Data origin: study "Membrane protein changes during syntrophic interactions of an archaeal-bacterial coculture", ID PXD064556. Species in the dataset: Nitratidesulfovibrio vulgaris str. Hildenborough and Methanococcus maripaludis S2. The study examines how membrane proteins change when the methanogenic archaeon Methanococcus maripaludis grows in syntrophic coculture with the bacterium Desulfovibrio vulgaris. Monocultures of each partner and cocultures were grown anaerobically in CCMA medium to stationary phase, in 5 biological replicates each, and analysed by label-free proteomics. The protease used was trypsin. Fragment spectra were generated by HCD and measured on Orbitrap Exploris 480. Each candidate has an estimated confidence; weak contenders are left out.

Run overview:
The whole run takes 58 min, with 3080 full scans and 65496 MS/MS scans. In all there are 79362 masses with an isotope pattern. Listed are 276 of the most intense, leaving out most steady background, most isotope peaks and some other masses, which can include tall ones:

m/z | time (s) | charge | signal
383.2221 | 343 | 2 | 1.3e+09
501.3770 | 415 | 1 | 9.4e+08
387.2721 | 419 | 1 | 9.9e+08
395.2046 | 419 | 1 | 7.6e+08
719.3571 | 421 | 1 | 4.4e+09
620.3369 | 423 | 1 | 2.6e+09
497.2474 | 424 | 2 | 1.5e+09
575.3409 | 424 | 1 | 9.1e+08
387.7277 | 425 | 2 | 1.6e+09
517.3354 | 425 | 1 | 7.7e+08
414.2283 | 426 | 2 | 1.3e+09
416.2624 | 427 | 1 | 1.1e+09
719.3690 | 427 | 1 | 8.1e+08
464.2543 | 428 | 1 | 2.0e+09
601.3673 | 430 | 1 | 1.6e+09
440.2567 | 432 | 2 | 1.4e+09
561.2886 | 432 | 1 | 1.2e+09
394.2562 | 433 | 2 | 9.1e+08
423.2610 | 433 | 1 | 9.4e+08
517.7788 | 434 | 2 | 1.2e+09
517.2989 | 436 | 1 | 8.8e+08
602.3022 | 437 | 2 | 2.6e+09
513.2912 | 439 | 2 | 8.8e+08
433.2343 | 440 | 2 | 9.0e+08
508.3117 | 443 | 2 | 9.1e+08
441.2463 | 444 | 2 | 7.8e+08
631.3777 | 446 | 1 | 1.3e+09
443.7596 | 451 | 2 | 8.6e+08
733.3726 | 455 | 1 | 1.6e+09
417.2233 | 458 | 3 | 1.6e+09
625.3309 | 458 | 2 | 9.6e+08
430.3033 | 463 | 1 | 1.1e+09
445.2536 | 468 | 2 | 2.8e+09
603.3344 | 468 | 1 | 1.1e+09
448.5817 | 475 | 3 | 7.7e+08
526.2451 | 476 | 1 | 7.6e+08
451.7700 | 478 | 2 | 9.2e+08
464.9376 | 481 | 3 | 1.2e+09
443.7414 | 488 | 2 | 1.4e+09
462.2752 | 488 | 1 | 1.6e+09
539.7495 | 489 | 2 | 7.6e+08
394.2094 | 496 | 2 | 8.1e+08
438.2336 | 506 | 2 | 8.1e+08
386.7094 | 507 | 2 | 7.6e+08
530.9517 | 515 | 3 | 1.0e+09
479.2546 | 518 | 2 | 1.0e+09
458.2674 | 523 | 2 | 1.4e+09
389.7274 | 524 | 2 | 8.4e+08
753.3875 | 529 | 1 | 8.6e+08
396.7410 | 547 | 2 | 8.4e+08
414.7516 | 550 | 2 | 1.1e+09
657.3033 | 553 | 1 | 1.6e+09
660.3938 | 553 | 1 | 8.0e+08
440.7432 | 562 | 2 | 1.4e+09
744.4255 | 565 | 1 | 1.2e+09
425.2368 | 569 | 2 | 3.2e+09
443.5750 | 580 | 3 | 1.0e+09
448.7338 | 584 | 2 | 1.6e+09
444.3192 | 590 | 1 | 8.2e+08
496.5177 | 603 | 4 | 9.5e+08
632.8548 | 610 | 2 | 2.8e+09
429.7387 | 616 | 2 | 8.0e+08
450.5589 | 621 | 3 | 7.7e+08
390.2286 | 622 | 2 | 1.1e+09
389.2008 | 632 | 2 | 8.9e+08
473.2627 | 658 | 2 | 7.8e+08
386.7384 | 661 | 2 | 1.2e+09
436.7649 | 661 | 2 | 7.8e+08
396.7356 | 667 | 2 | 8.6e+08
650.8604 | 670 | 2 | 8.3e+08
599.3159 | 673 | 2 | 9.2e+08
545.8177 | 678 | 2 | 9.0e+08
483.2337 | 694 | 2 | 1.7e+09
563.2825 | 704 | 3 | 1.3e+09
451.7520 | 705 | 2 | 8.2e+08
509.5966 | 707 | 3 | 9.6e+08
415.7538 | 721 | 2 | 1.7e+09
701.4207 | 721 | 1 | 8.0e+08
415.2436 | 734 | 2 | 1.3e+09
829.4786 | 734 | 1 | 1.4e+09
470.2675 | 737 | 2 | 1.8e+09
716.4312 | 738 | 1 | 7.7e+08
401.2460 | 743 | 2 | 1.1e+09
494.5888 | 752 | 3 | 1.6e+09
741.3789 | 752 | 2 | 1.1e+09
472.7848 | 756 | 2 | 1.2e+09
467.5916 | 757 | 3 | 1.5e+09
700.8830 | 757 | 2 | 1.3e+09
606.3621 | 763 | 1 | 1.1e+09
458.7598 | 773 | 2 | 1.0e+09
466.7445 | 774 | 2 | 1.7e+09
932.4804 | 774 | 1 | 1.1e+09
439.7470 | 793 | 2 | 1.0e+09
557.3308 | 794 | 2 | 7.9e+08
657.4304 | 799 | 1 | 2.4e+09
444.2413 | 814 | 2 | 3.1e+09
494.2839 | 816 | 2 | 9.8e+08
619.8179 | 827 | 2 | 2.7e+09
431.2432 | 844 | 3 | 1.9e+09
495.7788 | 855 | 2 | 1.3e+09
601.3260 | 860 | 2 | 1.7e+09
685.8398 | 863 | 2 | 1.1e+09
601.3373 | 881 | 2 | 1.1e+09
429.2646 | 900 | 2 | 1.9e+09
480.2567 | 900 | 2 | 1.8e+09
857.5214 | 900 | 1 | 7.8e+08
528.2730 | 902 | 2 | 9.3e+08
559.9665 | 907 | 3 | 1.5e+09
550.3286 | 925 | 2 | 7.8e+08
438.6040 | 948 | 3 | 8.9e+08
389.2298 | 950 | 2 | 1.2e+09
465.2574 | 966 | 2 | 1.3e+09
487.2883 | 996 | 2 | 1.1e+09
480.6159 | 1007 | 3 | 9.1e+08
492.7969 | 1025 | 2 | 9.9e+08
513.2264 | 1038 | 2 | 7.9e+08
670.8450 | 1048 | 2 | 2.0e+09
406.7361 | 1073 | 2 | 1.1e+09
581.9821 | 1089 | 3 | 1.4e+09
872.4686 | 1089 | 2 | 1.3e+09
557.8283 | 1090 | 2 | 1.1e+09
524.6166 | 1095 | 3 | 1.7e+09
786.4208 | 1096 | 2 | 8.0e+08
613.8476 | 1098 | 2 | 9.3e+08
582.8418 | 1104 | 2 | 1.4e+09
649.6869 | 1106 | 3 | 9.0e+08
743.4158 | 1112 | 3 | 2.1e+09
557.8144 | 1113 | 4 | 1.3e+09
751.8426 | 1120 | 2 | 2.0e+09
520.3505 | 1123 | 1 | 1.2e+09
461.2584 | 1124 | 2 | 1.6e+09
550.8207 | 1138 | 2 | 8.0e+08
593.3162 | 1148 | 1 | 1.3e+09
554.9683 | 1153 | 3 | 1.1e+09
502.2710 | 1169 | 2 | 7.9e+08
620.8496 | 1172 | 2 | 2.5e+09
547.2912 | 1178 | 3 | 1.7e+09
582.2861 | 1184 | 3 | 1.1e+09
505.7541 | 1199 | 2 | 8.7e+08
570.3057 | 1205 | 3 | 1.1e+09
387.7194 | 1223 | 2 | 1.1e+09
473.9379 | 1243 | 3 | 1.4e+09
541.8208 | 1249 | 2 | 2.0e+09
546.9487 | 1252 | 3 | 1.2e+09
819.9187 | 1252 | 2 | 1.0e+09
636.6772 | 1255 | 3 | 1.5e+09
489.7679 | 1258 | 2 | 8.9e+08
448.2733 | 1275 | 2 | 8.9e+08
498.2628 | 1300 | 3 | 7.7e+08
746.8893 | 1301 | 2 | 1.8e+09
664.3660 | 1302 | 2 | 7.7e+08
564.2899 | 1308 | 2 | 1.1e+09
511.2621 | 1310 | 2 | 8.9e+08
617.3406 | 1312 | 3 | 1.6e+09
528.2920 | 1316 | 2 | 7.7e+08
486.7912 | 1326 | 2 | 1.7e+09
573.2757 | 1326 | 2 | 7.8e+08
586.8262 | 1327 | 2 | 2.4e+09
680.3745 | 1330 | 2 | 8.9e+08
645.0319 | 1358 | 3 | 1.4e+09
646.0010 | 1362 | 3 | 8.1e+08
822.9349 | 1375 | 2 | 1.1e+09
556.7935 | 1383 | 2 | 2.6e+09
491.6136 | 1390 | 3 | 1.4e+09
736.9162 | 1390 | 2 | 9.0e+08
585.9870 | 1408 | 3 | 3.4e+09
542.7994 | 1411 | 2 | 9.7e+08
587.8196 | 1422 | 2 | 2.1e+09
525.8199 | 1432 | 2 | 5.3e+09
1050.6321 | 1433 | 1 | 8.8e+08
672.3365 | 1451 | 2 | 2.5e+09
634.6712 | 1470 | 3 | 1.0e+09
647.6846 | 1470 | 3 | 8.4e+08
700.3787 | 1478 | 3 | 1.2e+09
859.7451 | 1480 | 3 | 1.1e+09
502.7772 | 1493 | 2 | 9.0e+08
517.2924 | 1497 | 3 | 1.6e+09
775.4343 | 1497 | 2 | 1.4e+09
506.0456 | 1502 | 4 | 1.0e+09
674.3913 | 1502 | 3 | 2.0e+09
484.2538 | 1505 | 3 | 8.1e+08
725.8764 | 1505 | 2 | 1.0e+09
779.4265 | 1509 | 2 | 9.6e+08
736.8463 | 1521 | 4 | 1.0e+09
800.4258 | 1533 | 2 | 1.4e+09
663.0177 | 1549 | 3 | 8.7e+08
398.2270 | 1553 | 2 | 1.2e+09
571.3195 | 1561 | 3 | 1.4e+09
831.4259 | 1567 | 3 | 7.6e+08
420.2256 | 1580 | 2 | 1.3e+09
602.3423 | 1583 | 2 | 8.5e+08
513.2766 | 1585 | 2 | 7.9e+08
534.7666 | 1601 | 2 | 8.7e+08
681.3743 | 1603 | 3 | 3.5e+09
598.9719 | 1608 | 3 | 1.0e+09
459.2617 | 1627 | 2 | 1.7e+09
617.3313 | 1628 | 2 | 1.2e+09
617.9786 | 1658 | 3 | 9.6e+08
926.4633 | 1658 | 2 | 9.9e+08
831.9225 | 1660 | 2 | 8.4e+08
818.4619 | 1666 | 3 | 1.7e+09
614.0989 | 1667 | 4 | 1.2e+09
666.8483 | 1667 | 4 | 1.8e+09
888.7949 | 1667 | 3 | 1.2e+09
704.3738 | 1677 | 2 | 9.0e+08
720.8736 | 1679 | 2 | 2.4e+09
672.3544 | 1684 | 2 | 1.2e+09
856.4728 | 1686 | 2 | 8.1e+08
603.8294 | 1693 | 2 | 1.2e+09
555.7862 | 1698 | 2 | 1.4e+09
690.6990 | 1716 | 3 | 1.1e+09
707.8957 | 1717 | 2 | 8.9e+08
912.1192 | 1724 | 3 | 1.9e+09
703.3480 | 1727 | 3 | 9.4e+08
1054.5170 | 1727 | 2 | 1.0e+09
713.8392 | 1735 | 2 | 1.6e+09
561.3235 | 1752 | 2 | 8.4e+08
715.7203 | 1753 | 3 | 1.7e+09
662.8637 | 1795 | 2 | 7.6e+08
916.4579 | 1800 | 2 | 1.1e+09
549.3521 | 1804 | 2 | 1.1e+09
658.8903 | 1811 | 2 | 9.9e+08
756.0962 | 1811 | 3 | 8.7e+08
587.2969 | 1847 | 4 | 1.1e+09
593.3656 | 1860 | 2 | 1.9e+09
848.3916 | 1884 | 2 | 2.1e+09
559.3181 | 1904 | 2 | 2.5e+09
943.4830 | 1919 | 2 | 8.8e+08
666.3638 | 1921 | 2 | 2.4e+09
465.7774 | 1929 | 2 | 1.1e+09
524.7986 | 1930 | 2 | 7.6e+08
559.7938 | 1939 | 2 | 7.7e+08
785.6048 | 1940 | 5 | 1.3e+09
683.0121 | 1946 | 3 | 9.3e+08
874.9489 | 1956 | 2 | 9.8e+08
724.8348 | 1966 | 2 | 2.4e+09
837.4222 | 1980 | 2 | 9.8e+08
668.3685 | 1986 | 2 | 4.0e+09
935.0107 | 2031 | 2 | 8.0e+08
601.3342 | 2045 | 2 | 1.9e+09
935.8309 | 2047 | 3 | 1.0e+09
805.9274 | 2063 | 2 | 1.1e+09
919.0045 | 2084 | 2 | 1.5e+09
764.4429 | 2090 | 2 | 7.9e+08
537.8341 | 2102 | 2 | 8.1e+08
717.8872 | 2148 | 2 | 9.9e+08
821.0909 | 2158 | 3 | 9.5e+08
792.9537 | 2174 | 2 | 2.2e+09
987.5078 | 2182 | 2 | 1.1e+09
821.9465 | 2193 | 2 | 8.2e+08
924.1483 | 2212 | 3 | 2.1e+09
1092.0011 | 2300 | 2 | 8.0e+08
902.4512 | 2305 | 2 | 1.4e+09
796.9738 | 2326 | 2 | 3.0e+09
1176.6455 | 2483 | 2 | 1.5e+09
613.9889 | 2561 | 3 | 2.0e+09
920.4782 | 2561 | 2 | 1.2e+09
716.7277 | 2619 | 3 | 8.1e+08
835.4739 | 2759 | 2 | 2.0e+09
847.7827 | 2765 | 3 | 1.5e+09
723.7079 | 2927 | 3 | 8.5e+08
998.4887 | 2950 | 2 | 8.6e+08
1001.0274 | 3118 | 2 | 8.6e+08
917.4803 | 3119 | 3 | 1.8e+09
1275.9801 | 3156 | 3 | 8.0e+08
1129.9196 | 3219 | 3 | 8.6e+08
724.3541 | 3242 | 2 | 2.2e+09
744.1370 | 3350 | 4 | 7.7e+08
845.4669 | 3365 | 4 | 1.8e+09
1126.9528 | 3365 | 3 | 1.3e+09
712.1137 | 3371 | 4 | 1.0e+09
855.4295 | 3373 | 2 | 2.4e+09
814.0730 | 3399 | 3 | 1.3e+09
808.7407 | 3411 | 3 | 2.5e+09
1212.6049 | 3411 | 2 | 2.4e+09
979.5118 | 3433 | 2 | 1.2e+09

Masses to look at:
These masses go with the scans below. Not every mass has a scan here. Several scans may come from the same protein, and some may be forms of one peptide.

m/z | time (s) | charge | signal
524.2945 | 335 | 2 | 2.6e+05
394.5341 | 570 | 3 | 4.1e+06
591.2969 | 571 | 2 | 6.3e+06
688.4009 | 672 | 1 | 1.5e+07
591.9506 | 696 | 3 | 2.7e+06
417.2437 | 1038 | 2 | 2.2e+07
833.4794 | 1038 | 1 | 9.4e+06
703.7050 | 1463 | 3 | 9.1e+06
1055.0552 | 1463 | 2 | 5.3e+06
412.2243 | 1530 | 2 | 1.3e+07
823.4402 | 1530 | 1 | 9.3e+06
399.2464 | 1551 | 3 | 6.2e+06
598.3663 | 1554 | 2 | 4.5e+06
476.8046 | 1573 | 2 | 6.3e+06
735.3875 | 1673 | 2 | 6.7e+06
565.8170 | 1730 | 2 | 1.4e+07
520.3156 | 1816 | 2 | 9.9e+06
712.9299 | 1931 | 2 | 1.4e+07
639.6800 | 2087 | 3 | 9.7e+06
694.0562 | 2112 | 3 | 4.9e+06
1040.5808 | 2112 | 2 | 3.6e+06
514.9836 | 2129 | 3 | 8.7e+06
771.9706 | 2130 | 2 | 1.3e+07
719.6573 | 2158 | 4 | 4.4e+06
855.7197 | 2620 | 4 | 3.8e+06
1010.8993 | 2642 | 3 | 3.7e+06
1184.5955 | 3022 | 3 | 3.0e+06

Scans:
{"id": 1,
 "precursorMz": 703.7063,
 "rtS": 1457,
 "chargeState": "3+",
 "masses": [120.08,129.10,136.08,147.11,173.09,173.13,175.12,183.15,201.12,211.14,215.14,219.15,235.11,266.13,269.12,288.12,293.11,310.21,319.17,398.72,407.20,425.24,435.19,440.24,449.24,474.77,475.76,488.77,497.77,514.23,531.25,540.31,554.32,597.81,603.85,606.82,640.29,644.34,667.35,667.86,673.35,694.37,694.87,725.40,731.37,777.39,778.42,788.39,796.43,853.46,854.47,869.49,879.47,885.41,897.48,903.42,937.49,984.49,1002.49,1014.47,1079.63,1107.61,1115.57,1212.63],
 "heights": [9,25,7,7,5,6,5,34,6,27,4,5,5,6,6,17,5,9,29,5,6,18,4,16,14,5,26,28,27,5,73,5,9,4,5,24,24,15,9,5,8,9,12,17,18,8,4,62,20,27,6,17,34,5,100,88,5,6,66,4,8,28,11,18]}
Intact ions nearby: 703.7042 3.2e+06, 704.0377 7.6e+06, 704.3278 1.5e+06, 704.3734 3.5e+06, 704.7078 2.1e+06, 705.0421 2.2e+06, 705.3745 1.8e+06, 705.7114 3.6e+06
Fragment matches: b9 at 897.48; y9 at 903.42; y5 at 531.25; y10 at 1002.49; y8 at 788.39; internal PI-CO at 183.15; b9-H2O at 879.47; y3 at 319.17; b10-H2O²⁺ at 488.77; b11 at 1107.61; b10²⁺ at 497.77; internal PI at 211.14; y12²⁺ at 606.82; b8 at 796.43; y7 at 731.37; internal PIVD at 425.24; y12 at 1212.63; a9 at 869.49; internal DAT at 288.12; b7 at 725.40; b9-H2O²⁺ at 440.24; y6 at 644.34; b9²⁺ at 449.24; y11 at 1115.57; internal PIV at 310.21; b11²⁺ at 554.32; a11 at 1079.63; internal SL-CO at 173.13; y5²⁺ at 266.13; internal SL at 201.12; internal AT at 173.09; y1 at 175.12; b8²⁺ at 398.72; b12²⁺ at 603.85; y9-H2O at 885.41; y5-NH3 at 514.23; b8-H2O at 778.42; y12-H2O²⁺ at 597.81
Putative peptide: IGRPVSDATPIVDGSLPDGSR [near certain]

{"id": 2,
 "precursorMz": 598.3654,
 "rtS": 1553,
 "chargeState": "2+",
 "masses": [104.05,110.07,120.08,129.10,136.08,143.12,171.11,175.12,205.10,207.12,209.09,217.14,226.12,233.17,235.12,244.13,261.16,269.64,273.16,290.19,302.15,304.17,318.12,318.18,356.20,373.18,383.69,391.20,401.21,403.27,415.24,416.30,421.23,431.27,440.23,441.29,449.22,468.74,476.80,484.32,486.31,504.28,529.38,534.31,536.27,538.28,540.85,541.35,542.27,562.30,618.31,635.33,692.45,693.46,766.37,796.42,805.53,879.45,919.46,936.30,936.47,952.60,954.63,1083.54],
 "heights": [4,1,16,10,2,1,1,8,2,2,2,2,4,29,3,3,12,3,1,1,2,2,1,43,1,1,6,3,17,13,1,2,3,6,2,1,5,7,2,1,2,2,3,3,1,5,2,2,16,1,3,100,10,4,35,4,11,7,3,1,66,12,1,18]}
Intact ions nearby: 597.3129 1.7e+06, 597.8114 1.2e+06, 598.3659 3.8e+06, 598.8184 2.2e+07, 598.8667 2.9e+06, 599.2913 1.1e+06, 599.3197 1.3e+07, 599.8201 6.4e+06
Fragment matches: imm. F at 120.08; y6²⁺ at 403.27; y7 at 952.60; y6 at 805.53; y5 at 692.45; y1 at 175.12; b2-H2O at 226.12; b2 at 244.13; b3 at 391.20; y4 at 529.38; y8²⁺ M+1 at 541.35; y8²⁺ at 540.85; y3 at 416.30; imm. Y at 136.08; y7²⁺ at 476.80; b4 at 504.28
Putative peptide: DKFLYLLKR [near certain]
Another precursor seems to contribute: IFGLMPHPER (2+, m/z 598.82): b2 at 261.16; b3 at 318.18; y3 at 401.21; b4 at 431.27; y4 at 538.28; b5 at 562.30; y5 at 635.33; y6 at 766.37; b7 at 796.42; y7 at 879.45; y8 at 936.47; y9 at 1083.54

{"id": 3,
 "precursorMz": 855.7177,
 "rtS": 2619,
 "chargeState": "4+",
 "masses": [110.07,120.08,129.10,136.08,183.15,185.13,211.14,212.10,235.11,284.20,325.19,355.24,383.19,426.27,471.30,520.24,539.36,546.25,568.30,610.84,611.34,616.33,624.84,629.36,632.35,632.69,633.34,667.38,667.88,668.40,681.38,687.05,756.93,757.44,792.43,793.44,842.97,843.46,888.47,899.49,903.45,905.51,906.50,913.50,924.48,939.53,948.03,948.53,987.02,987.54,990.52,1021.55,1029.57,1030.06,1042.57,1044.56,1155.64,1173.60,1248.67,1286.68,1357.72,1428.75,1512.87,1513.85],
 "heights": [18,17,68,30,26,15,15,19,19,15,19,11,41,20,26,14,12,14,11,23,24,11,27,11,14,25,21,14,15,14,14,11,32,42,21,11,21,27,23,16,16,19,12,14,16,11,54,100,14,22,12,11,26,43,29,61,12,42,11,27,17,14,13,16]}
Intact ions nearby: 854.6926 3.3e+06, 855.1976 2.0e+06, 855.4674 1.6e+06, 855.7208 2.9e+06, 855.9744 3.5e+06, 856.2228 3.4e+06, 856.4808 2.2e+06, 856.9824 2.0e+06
Fragment matches: y17²⁺ M+1 at 948.53; y1-H2O at 129.10; y17²⁺ at 948.03; y13²⁺ M+1 at 757.44; internal PIGD at 383.19; y13²⁺ at 756.93; imm. Y at 136.08; y9 at 1042.57; b10²⁺ at 624.84; y18²⁺ at 1029.57; y4 at 471.30; y17³⁺ M+1 at 632.69; y6-H2O at 611.34; y8-NH3 at 888.47; y7 at 792.43; b5 at 633.34; y15²⁺ at 842.97; internal PNI at 325.19; a2 at 235.11; y8 at 905.51; imm. H at 110.07; imm. F at 120.08; b7 at 924.48; y16²⁺ at 899.49; y17³⁺ at 632.35; b11²⁺ at 681.38; b4 at 520.24; y13 at 1512.87; y10 at 1155.64; y6 at 629.36; b10 at 1248.67; b9²⁺ at 568.30; y17-NH3²⁺ at 939.53; b8 at 1021.55
Putative peptide: DFKEIKYPNIIYPIGDPIFIHLYGTPNLK isolated at M+1 [near certain]

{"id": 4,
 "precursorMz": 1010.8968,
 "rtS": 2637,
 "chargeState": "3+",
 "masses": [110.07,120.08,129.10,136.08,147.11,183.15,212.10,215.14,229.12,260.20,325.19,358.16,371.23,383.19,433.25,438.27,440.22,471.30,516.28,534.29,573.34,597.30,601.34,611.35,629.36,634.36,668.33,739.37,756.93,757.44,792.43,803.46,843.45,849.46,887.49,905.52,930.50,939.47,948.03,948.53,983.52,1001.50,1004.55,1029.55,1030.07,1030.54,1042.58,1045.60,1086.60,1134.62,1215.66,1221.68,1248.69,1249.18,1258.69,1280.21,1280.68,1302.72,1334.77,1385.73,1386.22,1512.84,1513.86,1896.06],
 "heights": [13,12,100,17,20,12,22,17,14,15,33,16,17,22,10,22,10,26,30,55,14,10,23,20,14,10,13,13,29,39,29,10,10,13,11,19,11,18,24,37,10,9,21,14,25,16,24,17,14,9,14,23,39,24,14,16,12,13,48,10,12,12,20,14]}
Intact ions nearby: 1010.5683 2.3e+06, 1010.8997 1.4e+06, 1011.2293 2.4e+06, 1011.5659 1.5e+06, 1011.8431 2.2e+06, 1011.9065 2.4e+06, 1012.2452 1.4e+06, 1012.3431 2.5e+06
Fragment matches: y1-H2O at 129.10; b4 at 534.29; y13²⁺ M+1 at 757.44; y17²⁺ M+1 at 948.53; internal PNI at 325.19; b4-H2O at 516.28; y7 at 792.43; y13²⁺ at 756.93; y4 at 471.30; y9 at 1042.58; y17²⁺ at 948.03; internal PNII at 438.27; internal PIGD at 383.19; p-NH3³⁺ at 1004.55; y6-H2O at 611.35; y1 at 147.11; y8 at 905.52; imm. Y at 136.08; b3 at 371.23; a2 at 215.14; y2 at 260.20; y18²⁺ at 1029.55; y6 at 629.36; y11 at 1302.72; imm. H at 110.07; y13 at 1512.84; imm. F at 120.08; y8-H2O at 887.49; b9 at 1134.62
Putative peptide: EIKYPNIIYPIGDPIFIHLYGTPNLK isolated at M+2 [very likely]; or EIKYPN(deam)IIYPIGDPIFIHLYGTPNLK isolated at M+1 [long shot]

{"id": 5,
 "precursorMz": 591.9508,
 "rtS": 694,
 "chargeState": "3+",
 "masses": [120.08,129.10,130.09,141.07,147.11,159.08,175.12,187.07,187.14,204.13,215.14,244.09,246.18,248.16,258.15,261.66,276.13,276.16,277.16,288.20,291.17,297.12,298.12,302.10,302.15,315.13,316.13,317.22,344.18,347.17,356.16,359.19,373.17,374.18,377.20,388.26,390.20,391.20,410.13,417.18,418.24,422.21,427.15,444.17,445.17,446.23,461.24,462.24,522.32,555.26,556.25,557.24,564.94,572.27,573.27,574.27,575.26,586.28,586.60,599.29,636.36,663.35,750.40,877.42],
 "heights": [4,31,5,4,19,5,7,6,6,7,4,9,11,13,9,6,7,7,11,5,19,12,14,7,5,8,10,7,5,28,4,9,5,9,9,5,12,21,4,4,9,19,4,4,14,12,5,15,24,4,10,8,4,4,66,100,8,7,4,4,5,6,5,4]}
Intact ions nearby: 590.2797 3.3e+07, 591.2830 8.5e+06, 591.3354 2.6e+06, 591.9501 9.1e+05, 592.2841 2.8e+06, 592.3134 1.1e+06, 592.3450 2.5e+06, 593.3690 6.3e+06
Fragment matches: y4 at 522.32; b3 at 302.10; p-NH3³⁺ at 586.28; y1 at 175.12; y4²⁺ at 261.66; b2 at 187.07; y11²⁺ at 663.35; y6 at 750.40; a2 at 159.08; y2 at 288.20; y5 at 636.36; y10²⁺ at 599.29; imm. F at 120.08; b8 at 877.42
Putative peptide: ADDFKTAQM(ox)NNPHLR [very likely]

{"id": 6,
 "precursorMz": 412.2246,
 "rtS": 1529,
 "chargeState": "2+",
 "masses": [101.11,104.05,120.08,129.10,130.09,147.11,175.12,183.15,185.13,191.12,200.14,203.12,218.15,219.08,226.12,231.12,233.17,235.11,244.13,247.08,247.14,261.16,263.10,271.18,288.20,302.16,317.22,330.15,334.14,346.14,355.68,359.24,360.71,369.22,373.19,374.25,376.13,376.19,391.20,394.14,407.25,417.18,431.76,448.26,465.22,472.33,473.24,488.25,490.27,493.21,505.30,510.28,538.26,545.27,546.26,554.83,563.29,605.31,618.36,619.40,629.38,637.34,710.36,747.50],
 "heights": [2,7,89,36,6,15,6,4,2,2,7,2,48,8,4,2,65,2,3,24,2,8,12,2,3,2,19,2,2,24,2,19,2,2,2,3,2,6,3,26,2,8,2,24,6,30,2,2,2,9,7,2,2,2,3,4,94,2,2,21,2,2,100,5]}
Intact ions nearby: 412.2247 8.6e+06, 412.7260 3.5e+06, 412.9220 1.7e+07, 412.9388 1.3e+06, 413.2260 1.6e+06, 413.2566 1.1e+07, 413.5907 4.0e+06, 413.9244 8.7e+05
Fragment matches: y6 at 710.36; y5 at 563.29; imm. F at 120.08; a2 at 233.17; y2 at 218.15; y1-H2O at 129.10; internal FDM at 394.14; y4 at 448.26; internal DM at 247.08; internal DMV at 346.14; y3 at 317.22; y1 at 147.11; internal FD at 263.10; internal FDMV at 493.21; internal DMVA at 417.18; b2 at 261.16; internal DM-CO at 219.08; y2-H2O at 200.14; imm. M at 104.05; y1-NH3 at 130.09; b3 at 376.19; y5-NH3 at 546.26; y5-H2O at 545.27; internal MV at 231.12; internal MV-CO at 203.12; internal FD-CO at 235.11; internal MVA at 302.16; imm. K at 101.11; y6²⁺ at 355.68
Putative peptide: LFDMVAK [near certain]
Another precursor seems to contribute: KVFDKFLAIR (3+, m/z 412.92): y1 at 175.12; y2 at 288.20; y3 at 359.24; y4 at 472.33; b4 at 490.27; b5 at 618.36; y5 at 619.40

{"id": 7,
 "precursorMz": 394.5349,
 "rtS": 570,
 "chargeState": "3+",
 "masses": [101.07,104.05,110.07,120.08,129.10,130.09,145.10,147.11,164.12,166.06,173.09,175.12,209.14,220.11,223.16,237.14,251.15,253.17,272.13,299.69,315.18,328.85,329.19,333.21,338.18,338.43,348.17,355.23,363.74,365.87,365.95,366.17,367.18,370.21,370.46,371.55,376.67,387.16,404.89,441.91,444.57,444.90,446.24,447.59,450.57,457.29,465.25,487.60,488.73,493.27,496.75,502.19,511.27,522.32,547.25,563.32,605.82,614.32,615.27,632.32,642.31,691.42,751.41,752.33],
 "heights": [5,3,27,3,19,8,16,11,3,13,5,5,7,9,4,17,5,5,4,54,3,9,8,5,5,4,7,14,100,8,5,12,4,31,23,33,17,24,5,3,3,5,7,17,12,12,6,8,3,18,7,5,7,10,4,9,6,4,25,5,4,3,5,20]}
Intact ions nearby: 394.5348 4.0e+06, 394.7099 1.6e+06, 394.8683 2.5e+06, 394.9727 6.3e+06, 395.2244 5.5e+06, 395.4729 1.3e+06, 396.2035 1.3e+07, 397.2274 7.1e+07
Fragment matches: imm. H at 110.07; a2 at 145.10; y4 at 522.32; imm. Q at 101.07; b2 at 173.09; y1 at 175.12; y6-NH3²⁺ at 367.18; imm. M at 104.05
Putative peptide: TAQMNNPHLR [very likely]

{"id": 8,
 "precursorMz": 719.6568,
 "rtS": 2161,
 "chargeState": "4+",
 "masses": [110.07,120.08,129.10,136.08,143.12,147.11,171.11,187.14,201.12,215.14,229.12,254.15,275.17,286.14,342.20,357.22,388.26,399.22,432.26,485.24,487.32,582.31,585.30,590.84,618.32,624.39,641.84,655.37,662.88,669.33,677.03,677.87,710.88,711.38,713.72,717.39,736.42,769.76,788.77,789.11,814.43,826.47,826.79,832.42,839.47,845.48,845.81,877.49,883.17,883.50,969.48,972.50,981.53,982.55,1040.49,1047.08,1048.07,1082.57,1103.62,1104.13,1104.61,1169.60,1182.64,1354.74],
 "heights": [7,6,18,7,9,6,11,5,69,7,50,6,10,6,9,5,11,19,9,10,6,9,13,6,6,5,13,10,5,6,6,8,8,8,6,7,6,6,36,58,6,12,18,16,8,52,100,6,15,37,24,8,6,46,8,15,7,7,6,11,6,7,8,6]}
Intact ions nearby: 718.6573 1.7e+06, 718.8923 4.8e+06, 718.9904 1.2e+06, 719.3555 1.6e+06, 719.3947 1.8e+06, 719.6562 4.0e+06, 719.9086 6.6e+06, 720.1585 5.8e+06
Fragment matches: a2 at 201.12; y21³⁺ M+1 at 789.11; y23³⁺ at 845.48; b2 at 229.12; y17²⁺ at 982.55; y24³⁺ M+1 at 883.50; y21³⁺ at 788.77; b4 at 399.22; y1-H2O at 129.10; y24³⁺ at 883.17; y18²⁺ at 1047.08; y22³⁺ at 826.47; internal IG at 171.11; y4 at 388.26; y19²⁺ M+1 at 1104.13; y3 at 275.17; y17³⁺ at 655.37; b3 at 342.20; internal IG-CO at 143.12; y12²⁺ at 677.87; y21²⁺ at 1182.64; imm. Y at 136.08; internal TL at 215.14; imm. H at 110.07; y20³⁺ at 769.76; y9 at 981.53; b19³⁺ at 713.72; y1 at 147.11; y12 at 1354.74; y19²⁺ at 1103.62; y5 at 487.32; y15²⁺ at 877.49; internal TL-CO at 187.14; y6 at 624.39
Putative peptide: DLIGLGTLEPIKRDPYIEDIHVIGAK [near certain]

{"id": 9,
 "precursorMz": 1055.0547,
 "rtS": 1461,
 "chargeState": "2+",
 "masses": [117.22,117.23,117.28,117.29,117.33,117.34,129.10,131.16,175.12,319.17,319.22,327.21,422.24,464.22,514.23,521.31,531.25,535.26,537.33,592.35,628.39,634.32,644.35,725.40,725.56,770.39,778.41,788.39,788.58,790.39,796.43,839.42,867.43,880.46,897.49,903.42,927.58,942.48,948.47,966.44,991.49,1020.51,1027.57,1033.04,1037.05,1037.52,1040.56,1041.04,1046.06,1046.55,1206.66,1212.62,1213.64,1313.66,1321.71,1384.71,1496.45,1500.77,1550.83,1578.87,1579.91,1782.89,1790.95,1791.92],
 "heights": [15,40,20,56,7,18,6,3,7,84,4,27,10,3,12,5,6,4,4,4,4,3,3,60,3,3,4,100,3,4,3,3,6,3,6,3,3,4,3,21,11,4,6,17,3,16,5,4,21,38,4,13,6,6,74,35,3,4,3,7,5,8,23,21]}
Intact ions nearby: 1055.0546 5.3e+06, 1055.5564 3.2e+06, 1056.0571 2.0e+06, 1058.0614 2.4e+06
Same neutral mass as scan 1, at another charge and at about the same time. The peaks in common include scan 1's b8, b9, y1, y3, y5, y8, y9 and y12.
Fragment matches: y8 at 788.39; y3 at 319.17; b13 at 1321.71; b7 at 725.40; p-NH3²⁺ at 1046.55; y14 at 1384.71; b3 at 327.21; b18 at 1790.95; p-H2O²⁺ at 1046.06; y12 at 1212.62; y5-NH3 at 514.23; y18 at 1782.89; y1 at 175.12; y5 at 531.25; b9 at 897.49; b6-H2O at 592.35; b8 at 796.43; y9 at 903.42; y8-H2O at 770.39
Putative peptide: IGRPVSDATPIVDGSLPDGSR [near certain]

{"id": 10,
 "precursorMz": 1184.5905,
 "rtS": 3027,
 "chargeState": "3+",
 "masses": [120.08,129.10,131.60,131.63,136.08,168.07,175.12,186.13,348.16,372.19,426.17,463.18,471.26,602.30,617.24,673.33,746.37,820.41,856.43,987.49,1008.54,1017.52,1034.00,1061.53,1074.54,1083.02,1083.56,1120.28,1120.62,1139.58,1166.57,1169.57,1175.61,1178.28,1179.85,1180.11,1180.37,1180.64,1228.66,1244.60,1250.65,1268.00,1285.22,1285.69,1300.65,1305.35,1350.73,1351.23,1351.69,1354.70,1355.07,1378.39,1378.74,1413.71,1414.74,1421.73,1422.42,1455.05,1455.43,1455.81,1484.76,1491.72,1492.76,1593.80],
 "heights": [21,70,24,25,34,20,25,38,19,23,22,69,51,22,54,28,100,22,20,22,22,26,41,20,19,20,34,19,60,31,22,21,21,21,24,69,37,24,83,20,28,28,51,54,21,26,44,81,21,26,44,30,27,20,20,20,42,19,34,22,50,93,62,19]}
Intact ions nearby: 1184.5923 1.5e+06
Fragment matches: y13²⁺ at 746.37; y13 at 1491.72; y1-H2O at 129.10; b12 at 1484.76; y18²⁺ at 1034.00; imm. Y at 136.08; b10 at 1250.65; b8 at 1008.54; b3 at 426.17; imm. F at 120.08; b11 at 1413.71
Putative peptide: YFDILDKILEYAPYSDIPENDEEFGKVVTK isolated at M+1 [toss-up]

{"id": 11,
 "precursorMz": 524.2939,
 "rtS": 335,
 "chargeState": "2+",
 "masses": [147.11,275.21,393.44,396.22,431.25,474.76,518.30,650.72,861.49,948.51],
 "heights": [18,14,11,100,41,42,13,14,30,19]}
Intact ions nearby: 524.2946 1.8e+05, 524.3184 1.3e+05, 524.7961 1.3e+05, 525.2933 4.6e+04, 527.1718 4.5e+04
Fragment matches: y8²⁺ at 474.76; y7²⁺ at 431.25; y7 at 861.49; y8 at 948.51; y1 at 147.11; y2 at 275.21; y4 at 518.30
Putative peptide: VSSQKNEKK [very likely]

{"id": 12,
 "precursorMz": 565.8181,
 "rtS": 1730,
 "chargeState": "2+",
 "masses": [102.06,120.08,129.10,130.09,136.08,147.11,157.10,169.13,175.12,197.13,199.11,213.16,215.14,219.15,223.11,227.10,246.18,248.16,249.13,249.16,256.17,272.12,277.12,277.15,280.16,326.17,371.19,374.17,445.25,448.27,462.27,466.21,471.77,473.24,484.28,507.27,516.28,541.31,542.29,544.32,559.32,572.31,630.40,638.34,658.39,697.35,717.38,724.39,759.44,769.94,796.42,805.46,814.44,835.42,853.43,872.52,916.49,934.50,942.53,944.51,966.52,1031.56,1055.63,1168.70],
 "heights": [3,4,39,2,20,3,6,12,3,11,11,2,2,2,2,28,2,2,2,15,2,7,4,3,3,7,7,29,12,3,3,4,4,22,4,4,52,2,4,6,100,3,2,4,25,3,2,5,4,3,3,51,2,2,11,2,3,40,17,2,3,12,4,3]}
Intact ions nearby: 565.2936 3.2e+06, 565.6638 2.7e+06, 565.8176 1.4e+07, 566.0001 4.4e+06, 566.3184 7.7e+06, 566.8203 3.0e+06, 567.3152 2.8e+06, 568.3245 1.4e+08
Fragment matches: y5 at 559.32; y9²⁺ at 516.28; y7 at 805.46; y8 at 934.50; internal PEF at 374.17; internal PE at 227.10; y6 at 658.39; b4 at 473.24; y9 at 1031.56; y4-NH3 at 445.25; a2 at 169.13; b2 at 197.13; internal PE-CO at 199.11; b3 at 326.17; a5 at 544.32; y9-H2O²⁺ at 507.27; y5-NH3 at 542.29; imm. F at 120.08; y1 at 175.12; y5²⁺ at 280.16; imm. E at 102.06; b5 at 572.31; y4 at 462.27; y8-H2O at 916.49; y5-H2O at 541.31
Putative peptide: VPEFVPSLSR [near certain]

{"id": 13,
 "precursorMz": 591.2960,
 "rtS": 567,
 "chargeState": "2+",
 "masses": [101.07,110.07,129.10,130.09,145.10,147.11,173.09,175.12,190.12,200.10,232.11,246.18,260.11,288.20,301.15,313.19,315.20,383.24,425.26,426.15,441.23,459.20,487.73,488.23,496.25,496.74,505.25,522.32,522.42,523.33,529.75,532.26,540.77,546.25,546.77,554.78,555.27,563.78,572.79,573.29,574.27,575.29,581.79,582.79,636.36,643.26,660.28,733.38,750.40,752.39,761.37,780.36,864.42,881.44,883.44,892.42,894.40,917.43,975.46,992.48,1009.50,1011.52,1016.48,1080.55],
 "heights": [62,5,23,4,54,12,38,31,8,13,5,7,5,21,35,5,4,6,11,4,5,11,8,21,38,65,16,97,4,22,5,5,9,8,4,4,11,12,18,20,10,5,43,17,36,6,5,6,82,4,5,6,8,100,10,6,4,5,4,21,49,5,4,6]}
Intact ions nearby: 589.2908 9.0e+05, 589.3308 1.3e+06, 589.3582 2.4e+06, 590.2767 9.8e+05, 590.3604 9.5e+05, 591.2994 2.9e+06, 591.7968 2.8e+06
Same neutral mass as scan 7, in a different charge state and at about the same time. Shared peaks include that scan's b2, y1 and y4.
Fragment matches: y7 at 881.44; y4 at 522.32; y6 at 750.40; y8-NH3²⁺ at 496.74; imm. Q at 101.07; a2 at 145.10; y8 at 1009.50; b2 at 173.09; y5 at 636.36; b3 at 301.15; y1 at 175.12; y2 at 288.20; y8-NH3 at 992.48; p-NH3²⁺ at 582.79; y8²⁺ at 505.25; internal AQ at 200.10; y3 at 425.26; y9²⁺ at 540.77; y7-NH3 at 864.42; b6-NH3 at 643.26; y9-NH3²⁺ at 532.26; imm. H at 110.07; internal QM-CO at 232.11; y7²⁺ at 441.23; b6 at 660.28; internal QM at 260.11
Putative peptide: TAQMNNPHLR [near certain]

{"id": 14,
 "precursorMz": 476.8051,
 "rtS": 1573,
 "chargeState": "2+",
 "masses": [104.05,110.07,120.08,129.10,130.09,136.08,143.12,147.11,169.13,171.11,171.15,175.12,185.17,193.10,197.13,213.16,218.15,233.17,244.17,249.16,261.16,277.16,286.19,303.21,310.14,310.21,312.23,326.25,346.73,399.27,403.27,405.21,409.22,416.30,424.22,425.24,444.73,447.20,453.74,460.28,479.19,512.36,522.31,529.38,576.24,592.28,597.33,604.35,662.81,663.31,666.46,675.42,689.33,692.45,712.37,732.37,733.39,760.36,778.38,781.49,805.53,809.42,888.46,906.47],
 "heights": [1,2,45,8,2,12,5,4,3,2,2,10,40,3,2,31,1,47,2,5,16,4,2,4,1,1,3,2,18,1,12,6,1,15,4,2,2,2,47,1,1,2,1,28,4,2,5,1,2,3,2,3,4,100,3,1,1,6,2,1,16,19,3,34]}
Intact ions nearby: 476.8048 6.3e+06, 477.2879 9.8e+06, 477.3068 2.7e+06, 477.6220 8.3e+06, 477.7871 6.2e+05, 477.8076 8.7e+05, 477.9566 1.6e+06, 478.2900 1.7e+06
Against scan 2, this peptide measures about 243.12 Da lighter. Recurring here: that scan's y1, y3, y4, y5, y6 and y6²⁺. Shifted by that mass: scan 2's b4 to 261.16 (b2 here).
Fragment matches: y5 at 692.45; a2 at 233.17; imm. F at 120.08; y4 at 529.38; y5²⁺ at 346.73; b2 at 261.16; y6 at 805.53; y3 at 416.30; y6²⁺ at 403.27; imm. Y at 136.08; y1 at 175.12; internal LY-CO at 249.16; y2 at 303.21; internal LY at 277.16; b3 at 424.22; y5-NH3 at 675.42; y2-NH3 at 286.19; y4-NH3 at 512.36
Putative peptide: FLYLLKR [near certain]
Another precursor seems to contribute: LVLVVPPDHELAK (3+, m/z 477.29): y1 at 147.11; b2 at 213.16; y2 at 218.15; b3 at 326.25; y4 at 460.28; y5 at 597.33; y6 at 712.37; y7 at 809.42; y8 at 906.47

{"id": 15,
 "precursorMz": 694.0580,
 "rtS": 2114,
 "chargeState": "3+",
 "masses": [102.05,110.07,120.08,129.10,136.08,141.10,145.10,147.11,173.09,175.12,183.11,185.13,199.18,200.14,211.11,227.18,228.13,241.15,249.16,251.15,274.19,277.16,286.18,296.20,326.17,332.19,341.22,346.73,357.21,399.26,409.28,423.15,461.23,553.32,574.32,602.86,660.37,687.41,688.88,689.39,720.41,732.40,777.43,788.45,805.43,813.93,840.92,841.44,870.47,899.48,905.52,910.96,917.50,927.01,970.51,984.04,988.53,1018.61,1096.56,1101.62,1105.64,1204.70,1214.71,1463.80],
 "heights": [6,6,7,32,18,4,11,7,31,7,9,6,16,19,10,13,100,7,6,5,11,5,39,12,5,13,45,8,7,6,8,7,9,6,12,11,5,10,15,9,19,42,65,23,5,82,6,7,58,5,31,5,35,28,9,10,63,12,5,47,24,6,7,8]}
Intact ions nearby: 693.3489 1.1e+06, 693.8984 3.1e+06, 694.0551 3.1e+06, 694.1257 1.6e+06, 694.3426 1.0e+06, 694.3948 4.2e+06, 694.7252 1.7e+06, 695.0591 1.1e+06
Fragment matches: b2 at 228.13; y15²⁺ at 813.93; y7 at 777.43; y16²⁺ at 870.47; b3 at 341.22; y14²⁺ at 732.40; y8 at 905.52; y17²⁺ at 927.01; y10 at 1105.64; a2 at 200.14; y6 at 720.41; imm. Y at 136.08; internal IL-CO at 199.18; y13²⁺ at 688.88; internal IL at 227.18; y9 at 1018.61; y11²⁺ at 602.86; b2-NH3 at 211.11; y18²⁺ at 984.04; y14 at 1463.80; imm. F at 120.08; y1 at 175.12; internal YSGD at 423.15; internal LY-CO at 249.16; y10²⁺ at 553.32; y11 at 1204.70; internal LY at 277.16; y12²⁺ at 660.37; y15-NH3²⁺ at 805.43
Putative peptide: INILYSGDVSLKGPSFTIR [near certain]
Another precursor seems to contribute: TAILAETLLEGGAK (2+, m/z 693.90): y1 at 147.11; b2 at 173.09; b3 at 286.18; y4 at 332.19; b4 at 399.26; y5 at 461.23; y6 at 574.32; y7 at 687.41; y8 at 788.45; y9 at 917.50; y10 at 988.53; y11 at 1101.62; y12 at 1214.71

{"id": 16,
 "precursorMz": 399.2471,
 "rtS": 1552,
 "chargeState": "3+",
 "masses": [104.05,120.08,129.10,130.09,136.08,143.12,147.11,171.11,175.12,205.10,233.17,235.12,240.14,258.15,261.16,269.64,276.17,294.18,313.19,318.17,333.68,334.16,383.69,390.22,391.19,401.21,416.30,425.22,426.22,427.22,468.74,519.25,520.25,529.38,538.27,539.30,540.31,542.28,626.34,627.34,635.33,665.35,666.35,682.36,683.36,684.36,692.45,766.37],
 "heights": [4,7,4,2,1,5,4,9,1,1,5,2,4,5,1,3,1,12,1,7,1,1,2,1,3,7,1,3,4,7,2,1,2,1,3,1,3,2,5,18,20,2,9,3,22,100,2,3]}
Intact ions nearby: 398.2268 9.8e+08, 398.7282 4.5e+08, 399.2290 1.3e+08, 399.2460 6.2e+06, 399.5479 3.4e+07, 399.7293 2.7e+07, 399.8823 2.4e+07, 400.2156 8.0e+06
Same neutral mass as scan 2, in a different charge state and at about the same time. The peaks in common include that scan's y1, y3, y4 and y5.
Fragment matches: imm. F at 120.08; y5 at 692.45; y1 at 175.12; y3 at 416.30; imm. Y at 136.08; y4 at 529.38
Putative peptide: DKFLYLLKR [very likely]
Another precursor seems to contribute: IFGLMPHPER (3+, m/z 399.55): b2 at 261.16; y3 at 401.21; y4 at 538.27; y5 at 635.33; y6 at 766.37

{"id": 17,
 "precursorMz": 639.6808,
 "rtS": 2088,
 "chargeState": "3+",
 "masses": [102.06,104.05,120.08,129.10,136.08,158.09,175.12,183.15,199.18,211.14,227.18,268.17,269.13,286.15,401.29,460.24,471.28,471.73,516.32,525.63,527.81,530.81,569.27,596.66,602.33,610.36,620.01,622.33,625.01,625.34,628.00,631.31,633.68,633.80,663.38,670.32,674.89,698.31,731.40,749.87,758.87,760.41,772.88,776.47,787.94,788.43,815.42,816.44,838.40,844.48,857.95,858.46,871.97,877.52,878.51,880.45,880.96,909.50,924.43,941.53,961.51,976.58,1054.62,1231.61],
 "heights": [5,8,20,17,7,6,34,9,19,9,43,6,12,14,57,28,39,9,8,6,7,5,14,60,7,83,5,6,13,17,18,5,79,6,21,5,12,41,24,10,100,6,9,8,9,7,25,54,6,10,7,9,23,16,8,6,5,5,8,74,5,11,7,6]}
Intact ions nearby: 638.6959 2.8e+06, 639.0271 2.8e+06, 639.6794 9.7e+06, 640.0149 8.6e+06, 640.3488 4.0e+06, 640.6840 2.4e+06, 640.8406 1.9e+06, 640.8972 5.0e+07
Fragment matches: b13²⁺ at 758.87; y10²⁺ at 610.36; p-H2O³⁺ at 633.68; y15³⁺ at 596.66; y3 at 401.29; y14²⁺ at 816.44; internal LL at 227.18; b6 at 698.31; y1 at 175.12; b14²⁺ at 815.42; b15²⁺ at 871.97; y5 at 663.38; imm. F at 120.08; internal LL-CO at 199.18; y7 at 877.52; b2 at 286.15; b5 at 569.27; y11²⁺ at 674.89; b2-NH3 at 269.13; y8 at 976.58; b13-H2O²⁺ at 749.87; b8-NH3 at 924.43; y6 at 776.47; y4 at 516.32; y13³⁺ at 525.63; y1-NH3 at 158.09; a1 at 102.06; a6 at 670.32
Putative peptide: ERGPEESRVTLFDLLR [near certain]

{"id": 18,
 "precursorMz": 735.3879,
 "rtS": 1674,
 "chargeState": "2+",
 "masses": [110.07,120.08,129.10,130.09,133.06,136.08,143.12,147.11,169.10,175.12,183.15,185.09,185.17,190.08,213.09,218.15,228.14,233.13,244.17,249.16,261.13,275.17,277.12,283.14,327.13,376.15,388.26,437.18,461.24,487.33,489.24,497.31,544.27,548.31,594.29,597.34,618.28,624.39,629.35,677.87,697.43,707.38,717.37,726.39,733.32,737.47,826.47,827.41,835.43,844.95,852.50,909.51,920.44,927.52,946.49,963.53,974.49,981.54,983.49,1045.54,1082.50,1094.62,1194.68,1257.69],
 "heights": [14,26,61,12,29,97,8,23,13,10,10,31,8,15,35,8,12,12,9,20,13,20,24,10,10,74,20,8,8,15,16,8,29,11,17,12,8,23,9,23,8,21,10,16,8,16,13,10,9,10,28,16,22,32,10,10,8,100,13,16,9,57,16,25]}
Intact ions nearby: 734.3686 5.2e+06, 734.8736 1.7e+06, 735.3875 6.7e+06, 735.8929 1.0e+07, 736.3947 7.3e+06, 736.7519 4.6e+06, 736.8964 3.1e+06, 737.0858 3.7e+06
Relative to scan 8, this peptide measures about 1405.84 Da lighter. The peaks in common include scan 8's y1, y3, y4, y5, y6, y9 and y12²⁺.
Fragment matches: y9 at 981.54; imm. Y at 136.08; b3 at 376.15; y1-H2O at 129.10; y10 at 1094.62; b2 at 213.09; a2 at 185.09; y8 at 852.50; y11 at 1257.69; y6 at 624.39; y12²⁺ at 677.87; y1 at 147.11; y3 at 275.17; y4 at 388.26; p-H2O²⁺ at 726.39; b4 at 489.24; y7 at 737.47; y5 at 487.33; imm. H at 110.07; internal PY at 261.13; y1-NH3 at 130.09; internal PY-CO at 233.13; y9-H2O at 963.53; y11²⁺ at 629.35; y2 at 218.15; a4 at 461.24; b5 at 618.28
Putative peptide: DPYIEDIHVIGAK [near certain]

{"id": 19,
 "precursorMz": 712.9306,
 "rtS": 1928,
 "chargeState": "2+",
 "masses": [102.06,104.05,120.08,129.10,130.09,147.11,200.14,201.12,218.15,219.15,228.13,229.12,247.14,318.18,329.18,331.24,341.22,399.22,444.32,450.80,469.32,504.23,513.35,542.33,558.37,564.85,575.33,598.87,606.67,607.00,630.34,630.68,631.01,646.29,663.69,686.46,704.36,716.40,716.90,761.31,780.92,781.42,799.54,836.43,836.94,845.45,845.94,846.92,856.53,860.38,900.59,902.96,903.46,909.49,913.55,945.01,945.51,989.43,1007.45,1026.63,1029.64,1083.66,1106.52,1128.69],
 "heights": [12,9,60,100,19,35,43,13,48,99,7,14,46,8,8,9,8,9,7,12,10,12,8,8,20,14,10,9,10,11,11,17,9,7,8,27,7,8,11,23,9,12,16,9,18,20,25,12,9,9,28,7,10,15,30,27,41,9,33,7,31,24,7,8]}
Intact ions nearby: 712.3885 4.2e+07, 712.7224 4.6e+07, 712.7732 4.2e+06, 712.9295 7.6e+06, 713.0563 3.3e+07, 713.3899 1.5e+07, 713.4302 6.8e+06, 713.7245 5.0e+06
Fragment matches: y8 at 913.55; y10 at 1083.66; b2 at 229.12; a2 at 201.12; imm. E at 102.06; y11²⁺ at 598.87; y7 at 856.53; y10²⁺ at 542.33; y4 at 513.35; y9 at 1026.63
Putative peptide: DLIGLGTLEPIKR [very likely]
Another precursor seems to contribute: FVAKEEGMDVETLKNLIAK (3+, m/z 712.39): y1 at 147.11; y2 at 218.15; b2 at 247.14; b3 at 318.18; y3 at 331.24; y4 at 444.32; y5 at 558.37; y6 at 686.46; y7 at 799.54; y8 at 900.59; b9 at 1007.45; y9 at 1029.64; b10 at 1106.52

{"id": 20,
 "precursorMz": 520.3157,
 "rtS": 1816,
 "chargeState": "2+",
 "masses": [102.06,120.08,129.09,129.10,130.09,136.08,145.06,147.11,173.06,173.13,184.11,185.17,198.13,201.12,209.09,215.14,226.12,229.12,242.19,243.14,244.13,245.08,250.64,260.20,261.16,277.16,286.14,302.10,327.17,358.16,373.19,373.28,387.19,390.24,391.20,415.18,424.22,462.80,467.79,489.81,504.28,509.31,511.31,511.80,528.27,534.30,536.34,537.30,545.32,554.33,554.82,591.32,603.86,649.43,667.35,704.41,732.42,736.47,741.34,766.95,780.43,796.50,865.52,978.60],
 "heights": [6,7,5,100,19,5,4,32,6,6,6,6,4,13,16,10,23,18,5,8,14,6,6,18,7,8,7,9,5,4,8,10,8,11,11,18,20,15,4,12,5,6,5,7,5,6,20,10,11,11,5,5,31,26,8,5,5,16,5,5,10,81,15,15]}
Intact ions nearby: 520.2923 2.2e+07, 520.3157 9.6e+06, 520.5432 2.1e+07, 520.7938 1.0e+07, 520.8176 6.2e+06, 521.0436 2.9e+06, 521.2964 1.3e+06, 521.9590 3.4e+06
Against scan 2, the neutral mass is about 156.10 Da lighter. The peaks in common include that scan's b2, b3 and b4. Moved by the same mass: scan 2's y3 to 260.20 (y2 here), y4 to 373.28 (y3 here), y5 to 536.34 (y4 here), y6 to 649.43 (y5 here), y7 to 796.50 (y6 here).
Fragment matches: y1-H2O at 129.10; y6 at 796.50; y1 at 147.11; y5 at 649.43; b2-H2O at 226.12; internal FLY at 424.22; y4 at 536.34; y1-NH3 at 130.09; y2 at 260.20; y7²⁺ at 462.80; b2 at 244.13; b3 at 391.20; y6-NH3²⁺ at 390.24; y3 at 373.28; internal FLYL at 537.30; b6 at 780.43; b5 at 667.35; internal LY at 277.16; b3-H2O at 373.19; imm. F at 120.08; p-NH3²⁺ at 511.80; internal FL at 261.16; y2-H2O at 242.19; imm. Y at 136.08; p-H2O²⁺ at 511.31; b4 at 504.28
Putative peptide: DKFLYLLK [near certain]

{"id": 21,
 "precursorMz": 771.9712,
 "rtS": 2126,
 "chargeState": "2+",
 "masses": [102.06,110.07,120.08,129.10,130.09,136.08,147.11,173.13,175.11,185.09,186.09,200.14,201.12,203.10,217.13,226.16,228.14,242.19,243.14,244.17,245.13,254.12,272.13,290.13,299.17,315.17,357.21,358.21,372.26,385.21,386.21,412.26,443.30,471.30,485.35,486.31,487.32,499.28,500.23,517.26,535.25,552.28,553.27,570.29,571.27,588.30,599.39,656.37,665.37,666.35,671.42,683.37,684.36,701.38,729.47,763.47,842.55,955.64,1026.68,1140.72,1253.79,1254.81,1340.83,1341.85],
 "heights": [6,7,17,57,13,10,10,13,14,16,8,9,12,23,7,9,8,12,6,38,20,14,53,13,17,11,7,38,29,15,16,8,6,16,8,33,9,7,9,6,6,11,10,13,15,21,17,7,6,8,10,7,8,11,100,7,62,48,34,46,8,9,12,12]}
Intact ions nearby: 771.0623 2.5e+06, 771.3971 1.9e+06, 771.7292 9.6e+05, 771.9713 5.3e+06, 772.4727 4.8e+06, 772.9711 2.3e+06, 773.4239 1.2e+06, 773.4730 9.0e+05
Fragment matches: y6 at 729.47; y7 at 842.55; y1-H2O at 129.10; b3-H2O at 272.13; y8 at 955.64; y10 at 1140.72; internal LPF at 358.21; y2 at 244.17; y9 at 1026.68; internal PFIK at 486.31; y3 at 372.26; b2 at 203.10; b6 at 588.30; internal PF at 245.13; imm. F at 120.08; internal LNA at 299.17; internal SLNA at 386.21; b2-H2O at 185.09; internal ILPF at 471.30; b4-H2O at 385.21; b6-NH3 at 571.27; a2 at 175.11; y1-NH3 at 130.09; b6-H2O at 570.29; internal SL-CO at 173.13; b3 at 290.13; internal SL at 201.12; internal IK at 242.19; y12 at 1340.83; internal SLN at 315.17; b7 at 701.38; y1 at 147.11; internal LN-CO at 200.14; y2-H2O at 226.16; y11 M+1 at 1254.81; b7-NH3 at 684.36; y11 at 1253.79; internal LN at 228.14; internal NA at 186.09; internal LNAI at 412.26; y4 at 485.35; b7-H2O at 683.37; internal PF-CO at 217.13; b5 at 517.26
Putative peptide: TTSLNAILPFIKPK [near certain]

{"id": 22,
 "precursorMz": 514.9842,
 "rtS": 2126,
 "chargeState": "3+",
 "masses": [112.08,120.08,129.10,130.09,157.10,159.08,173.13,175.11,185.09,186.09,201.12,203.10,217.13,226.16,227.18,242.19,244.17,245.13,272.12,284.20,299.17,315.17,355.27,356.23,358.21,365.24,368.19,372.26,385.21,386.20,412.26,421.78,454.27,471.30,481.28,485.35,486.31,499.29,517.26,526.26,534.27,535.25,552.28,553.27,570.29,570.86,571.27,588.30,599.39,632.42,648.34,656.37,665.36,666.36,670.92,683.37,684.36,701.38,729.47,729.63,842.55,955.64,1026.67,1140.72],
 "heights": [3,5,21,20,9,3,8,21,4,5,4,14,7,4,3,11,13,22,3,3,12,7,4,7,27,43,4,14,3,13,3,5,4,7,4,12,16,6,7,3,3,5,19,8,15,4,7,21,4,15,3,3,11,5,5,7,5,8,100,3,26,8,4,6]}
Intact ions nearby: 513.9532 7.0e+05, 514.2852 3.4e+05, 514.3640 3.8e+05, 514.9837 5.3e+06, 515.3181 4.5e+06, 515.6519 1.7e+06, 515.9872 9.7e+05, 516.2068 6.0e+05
The same neutral mass as scan 21, in a different charge state and at about the same time. Shared peaks include that scan's y2, y3, y4, y6, y7, y8, y9 and y10.
Fragment matches: y6 at 729.47; y6²⁺ at 365.24; internal LPF at 358.21; y7 at 842.55; internal PF at 245.13; y1-H2O at 129.10; b6 at 588.30; a2 at 175.11; y1-NH3 at 130.09; internal PFIK at 486.31; b6-H2O at 570.29; y5 at 632.42; b2 at 203.10; y3 at 372.26; internal SLNA at 386.20; y2 at 244.17; y4 at 485.35; internal LNA at 299.17; internal IK at 242.19; b7 at 701.38; y8 at 955.64; internal SL-CO at 173.13; internal PF-CO at 217.13; b5 at 517.26; b6-NH3 at 571.27; b7-H2O at 683.37; internal ILPF at 471.30; internal SLN at 315.17; y10 at 1140.72; imm. F at 120.08; y7²⁺ at 421.78; b7-NH3 at 684.36; internal NA at 186.09; y12²⁺ at 670.92; y9 at 1026.67; b2-H2O at 185.09; y2-H2O at 226.16; y10²⁺ at 570.86; internal SL at 201.12; b3-H2O at 272.12; internal LNAI at 412.26; b4-H2O at 385.21; internal IL at 227.18
Putative peptide: TTSLNAILPFIKPK [near certain]

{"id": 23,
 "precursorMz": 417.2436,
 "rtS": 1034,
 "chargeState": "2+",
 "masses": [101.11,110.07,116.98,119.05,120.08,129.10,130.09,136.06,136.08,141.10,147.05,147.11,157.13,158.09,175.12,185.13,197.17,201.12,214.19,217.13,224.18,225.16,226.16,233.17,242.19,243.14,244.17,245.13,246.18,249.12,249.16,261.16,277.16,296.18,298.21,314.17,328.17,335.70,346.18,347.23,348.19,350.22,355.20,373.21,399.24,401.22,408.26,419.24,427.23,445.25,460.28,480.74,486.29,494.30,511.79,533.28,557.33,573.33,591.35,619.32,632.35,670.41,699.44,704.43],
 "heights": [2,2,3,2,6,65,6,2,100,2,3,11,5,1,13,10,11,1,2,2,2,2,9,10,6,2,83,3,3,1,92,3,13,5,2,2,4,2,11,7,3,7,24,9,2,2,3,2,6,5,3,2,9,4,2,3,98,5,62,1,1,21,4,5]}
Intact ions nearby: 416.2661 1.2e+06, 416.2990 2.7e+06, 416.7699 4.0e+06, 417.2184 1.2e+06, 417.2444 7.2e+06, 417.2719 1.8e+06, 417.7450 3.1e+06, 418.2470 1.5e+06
Fragment matches: imm. Y at 136.08; y5 at 557.33; a2 at 249.16; y2 at 244.17; y1-H2O at 129.10; y3-H2O at 355.20; y6 at 670.41; b2 at 277.16; y1 at 147.11; internal IA at 185.13; y3 at 373.21; y2-H2O at 226.16; y4 at 486.29; y1-NH3 at 130.09; internal IA-CO at 157.13; b3 at 348.19; imm. K at 101.11; internal IAI at 298.21; internal AIE at 314.17
Putative peptide: YIAIEPK [near certain]

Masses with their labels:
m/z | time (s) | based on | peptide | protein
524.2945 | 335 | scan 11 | VSSQKNEKK | flaI
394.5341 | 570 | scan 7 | TAQMNNPHLR | flaI
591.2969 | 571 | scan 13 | TAQMNNPHLR | flaI
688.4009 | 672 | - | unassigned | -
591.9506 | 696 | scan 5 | ADDFKTAQM(ox)NNPHLR | flaI
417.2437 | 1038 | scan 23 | YIAIEPK | flaI
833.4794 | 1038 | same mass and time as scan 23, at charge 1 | YIAIEPK | flaI
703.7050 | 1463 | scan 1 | IGRPVSDATPIVDGSLPDGSR | flaI
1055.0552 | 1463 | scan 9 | IGRPVSDATPIVDGSLPDGSR | flaI
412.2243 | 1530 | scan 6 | LFDMVAK | flaI
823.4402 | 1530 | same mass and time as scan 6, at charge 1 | LFDMVAK | flaI
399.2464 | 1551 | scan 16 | DKFLYLLKR | flaI
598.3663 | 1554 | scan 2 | DKFLYLLKR | flaI
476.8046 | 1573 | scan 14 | FLYLLKR | flaI
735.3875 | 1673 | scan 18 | DPYIEDIHVIGAK | flaI
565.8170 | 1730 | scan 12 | VPEFVPSLSR | flaI
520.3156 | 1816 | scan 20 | DKFLYLLK | flaI
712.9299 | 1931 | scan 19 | DLIGLGTLEPIKR | flaI
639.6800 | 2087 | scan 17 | ERGPEESRVTLFDLLR | flaI
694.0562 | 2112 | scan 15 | INILYSGDVSLKGPSFTIR | flaI
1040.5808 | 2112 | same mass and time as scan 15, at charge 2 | INILYSGDVSLKGPSFTIR | flaI
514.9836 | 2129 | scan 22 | TTSLNAILPFIKPK | flaI
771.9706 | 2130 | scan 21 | TTSLNAILPFIKPK | flaI
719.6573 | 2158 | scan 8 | DLIGLGTLEPIKRDPYIEDIHVIGAK | flaI
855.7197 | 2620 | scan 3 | DFKEIKYPNIIYPIGDPIFIHLYGTPNLK isolated at M+1 | flaI
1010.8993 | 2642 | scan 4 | EIKYPNIIYPIGDPIFIHLYGTPNLK isolated at M+2 | flaI
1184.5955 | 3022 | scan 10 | YFDILDKILEYAPYSDIPENDEEFGKVVTK isolated at M+1 (uncertain) | flaI, if the peptide is right

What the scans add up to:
- Scans 1, 2, 3, 4, 5, 6, 7, 8, 9, 11, 12, 13, 14, 15, 16, 17, 18, 19, 20, 21, 22 and 23: 18 peptides of Flagella accessory protein I (flaI, Q6LWN4). These scans cover residues 2-16, 29-67, 70-76, 116-131, 152-186, 221-260, 307-320 and 346-361 of its 546 residues. Scan 10 may belong here too.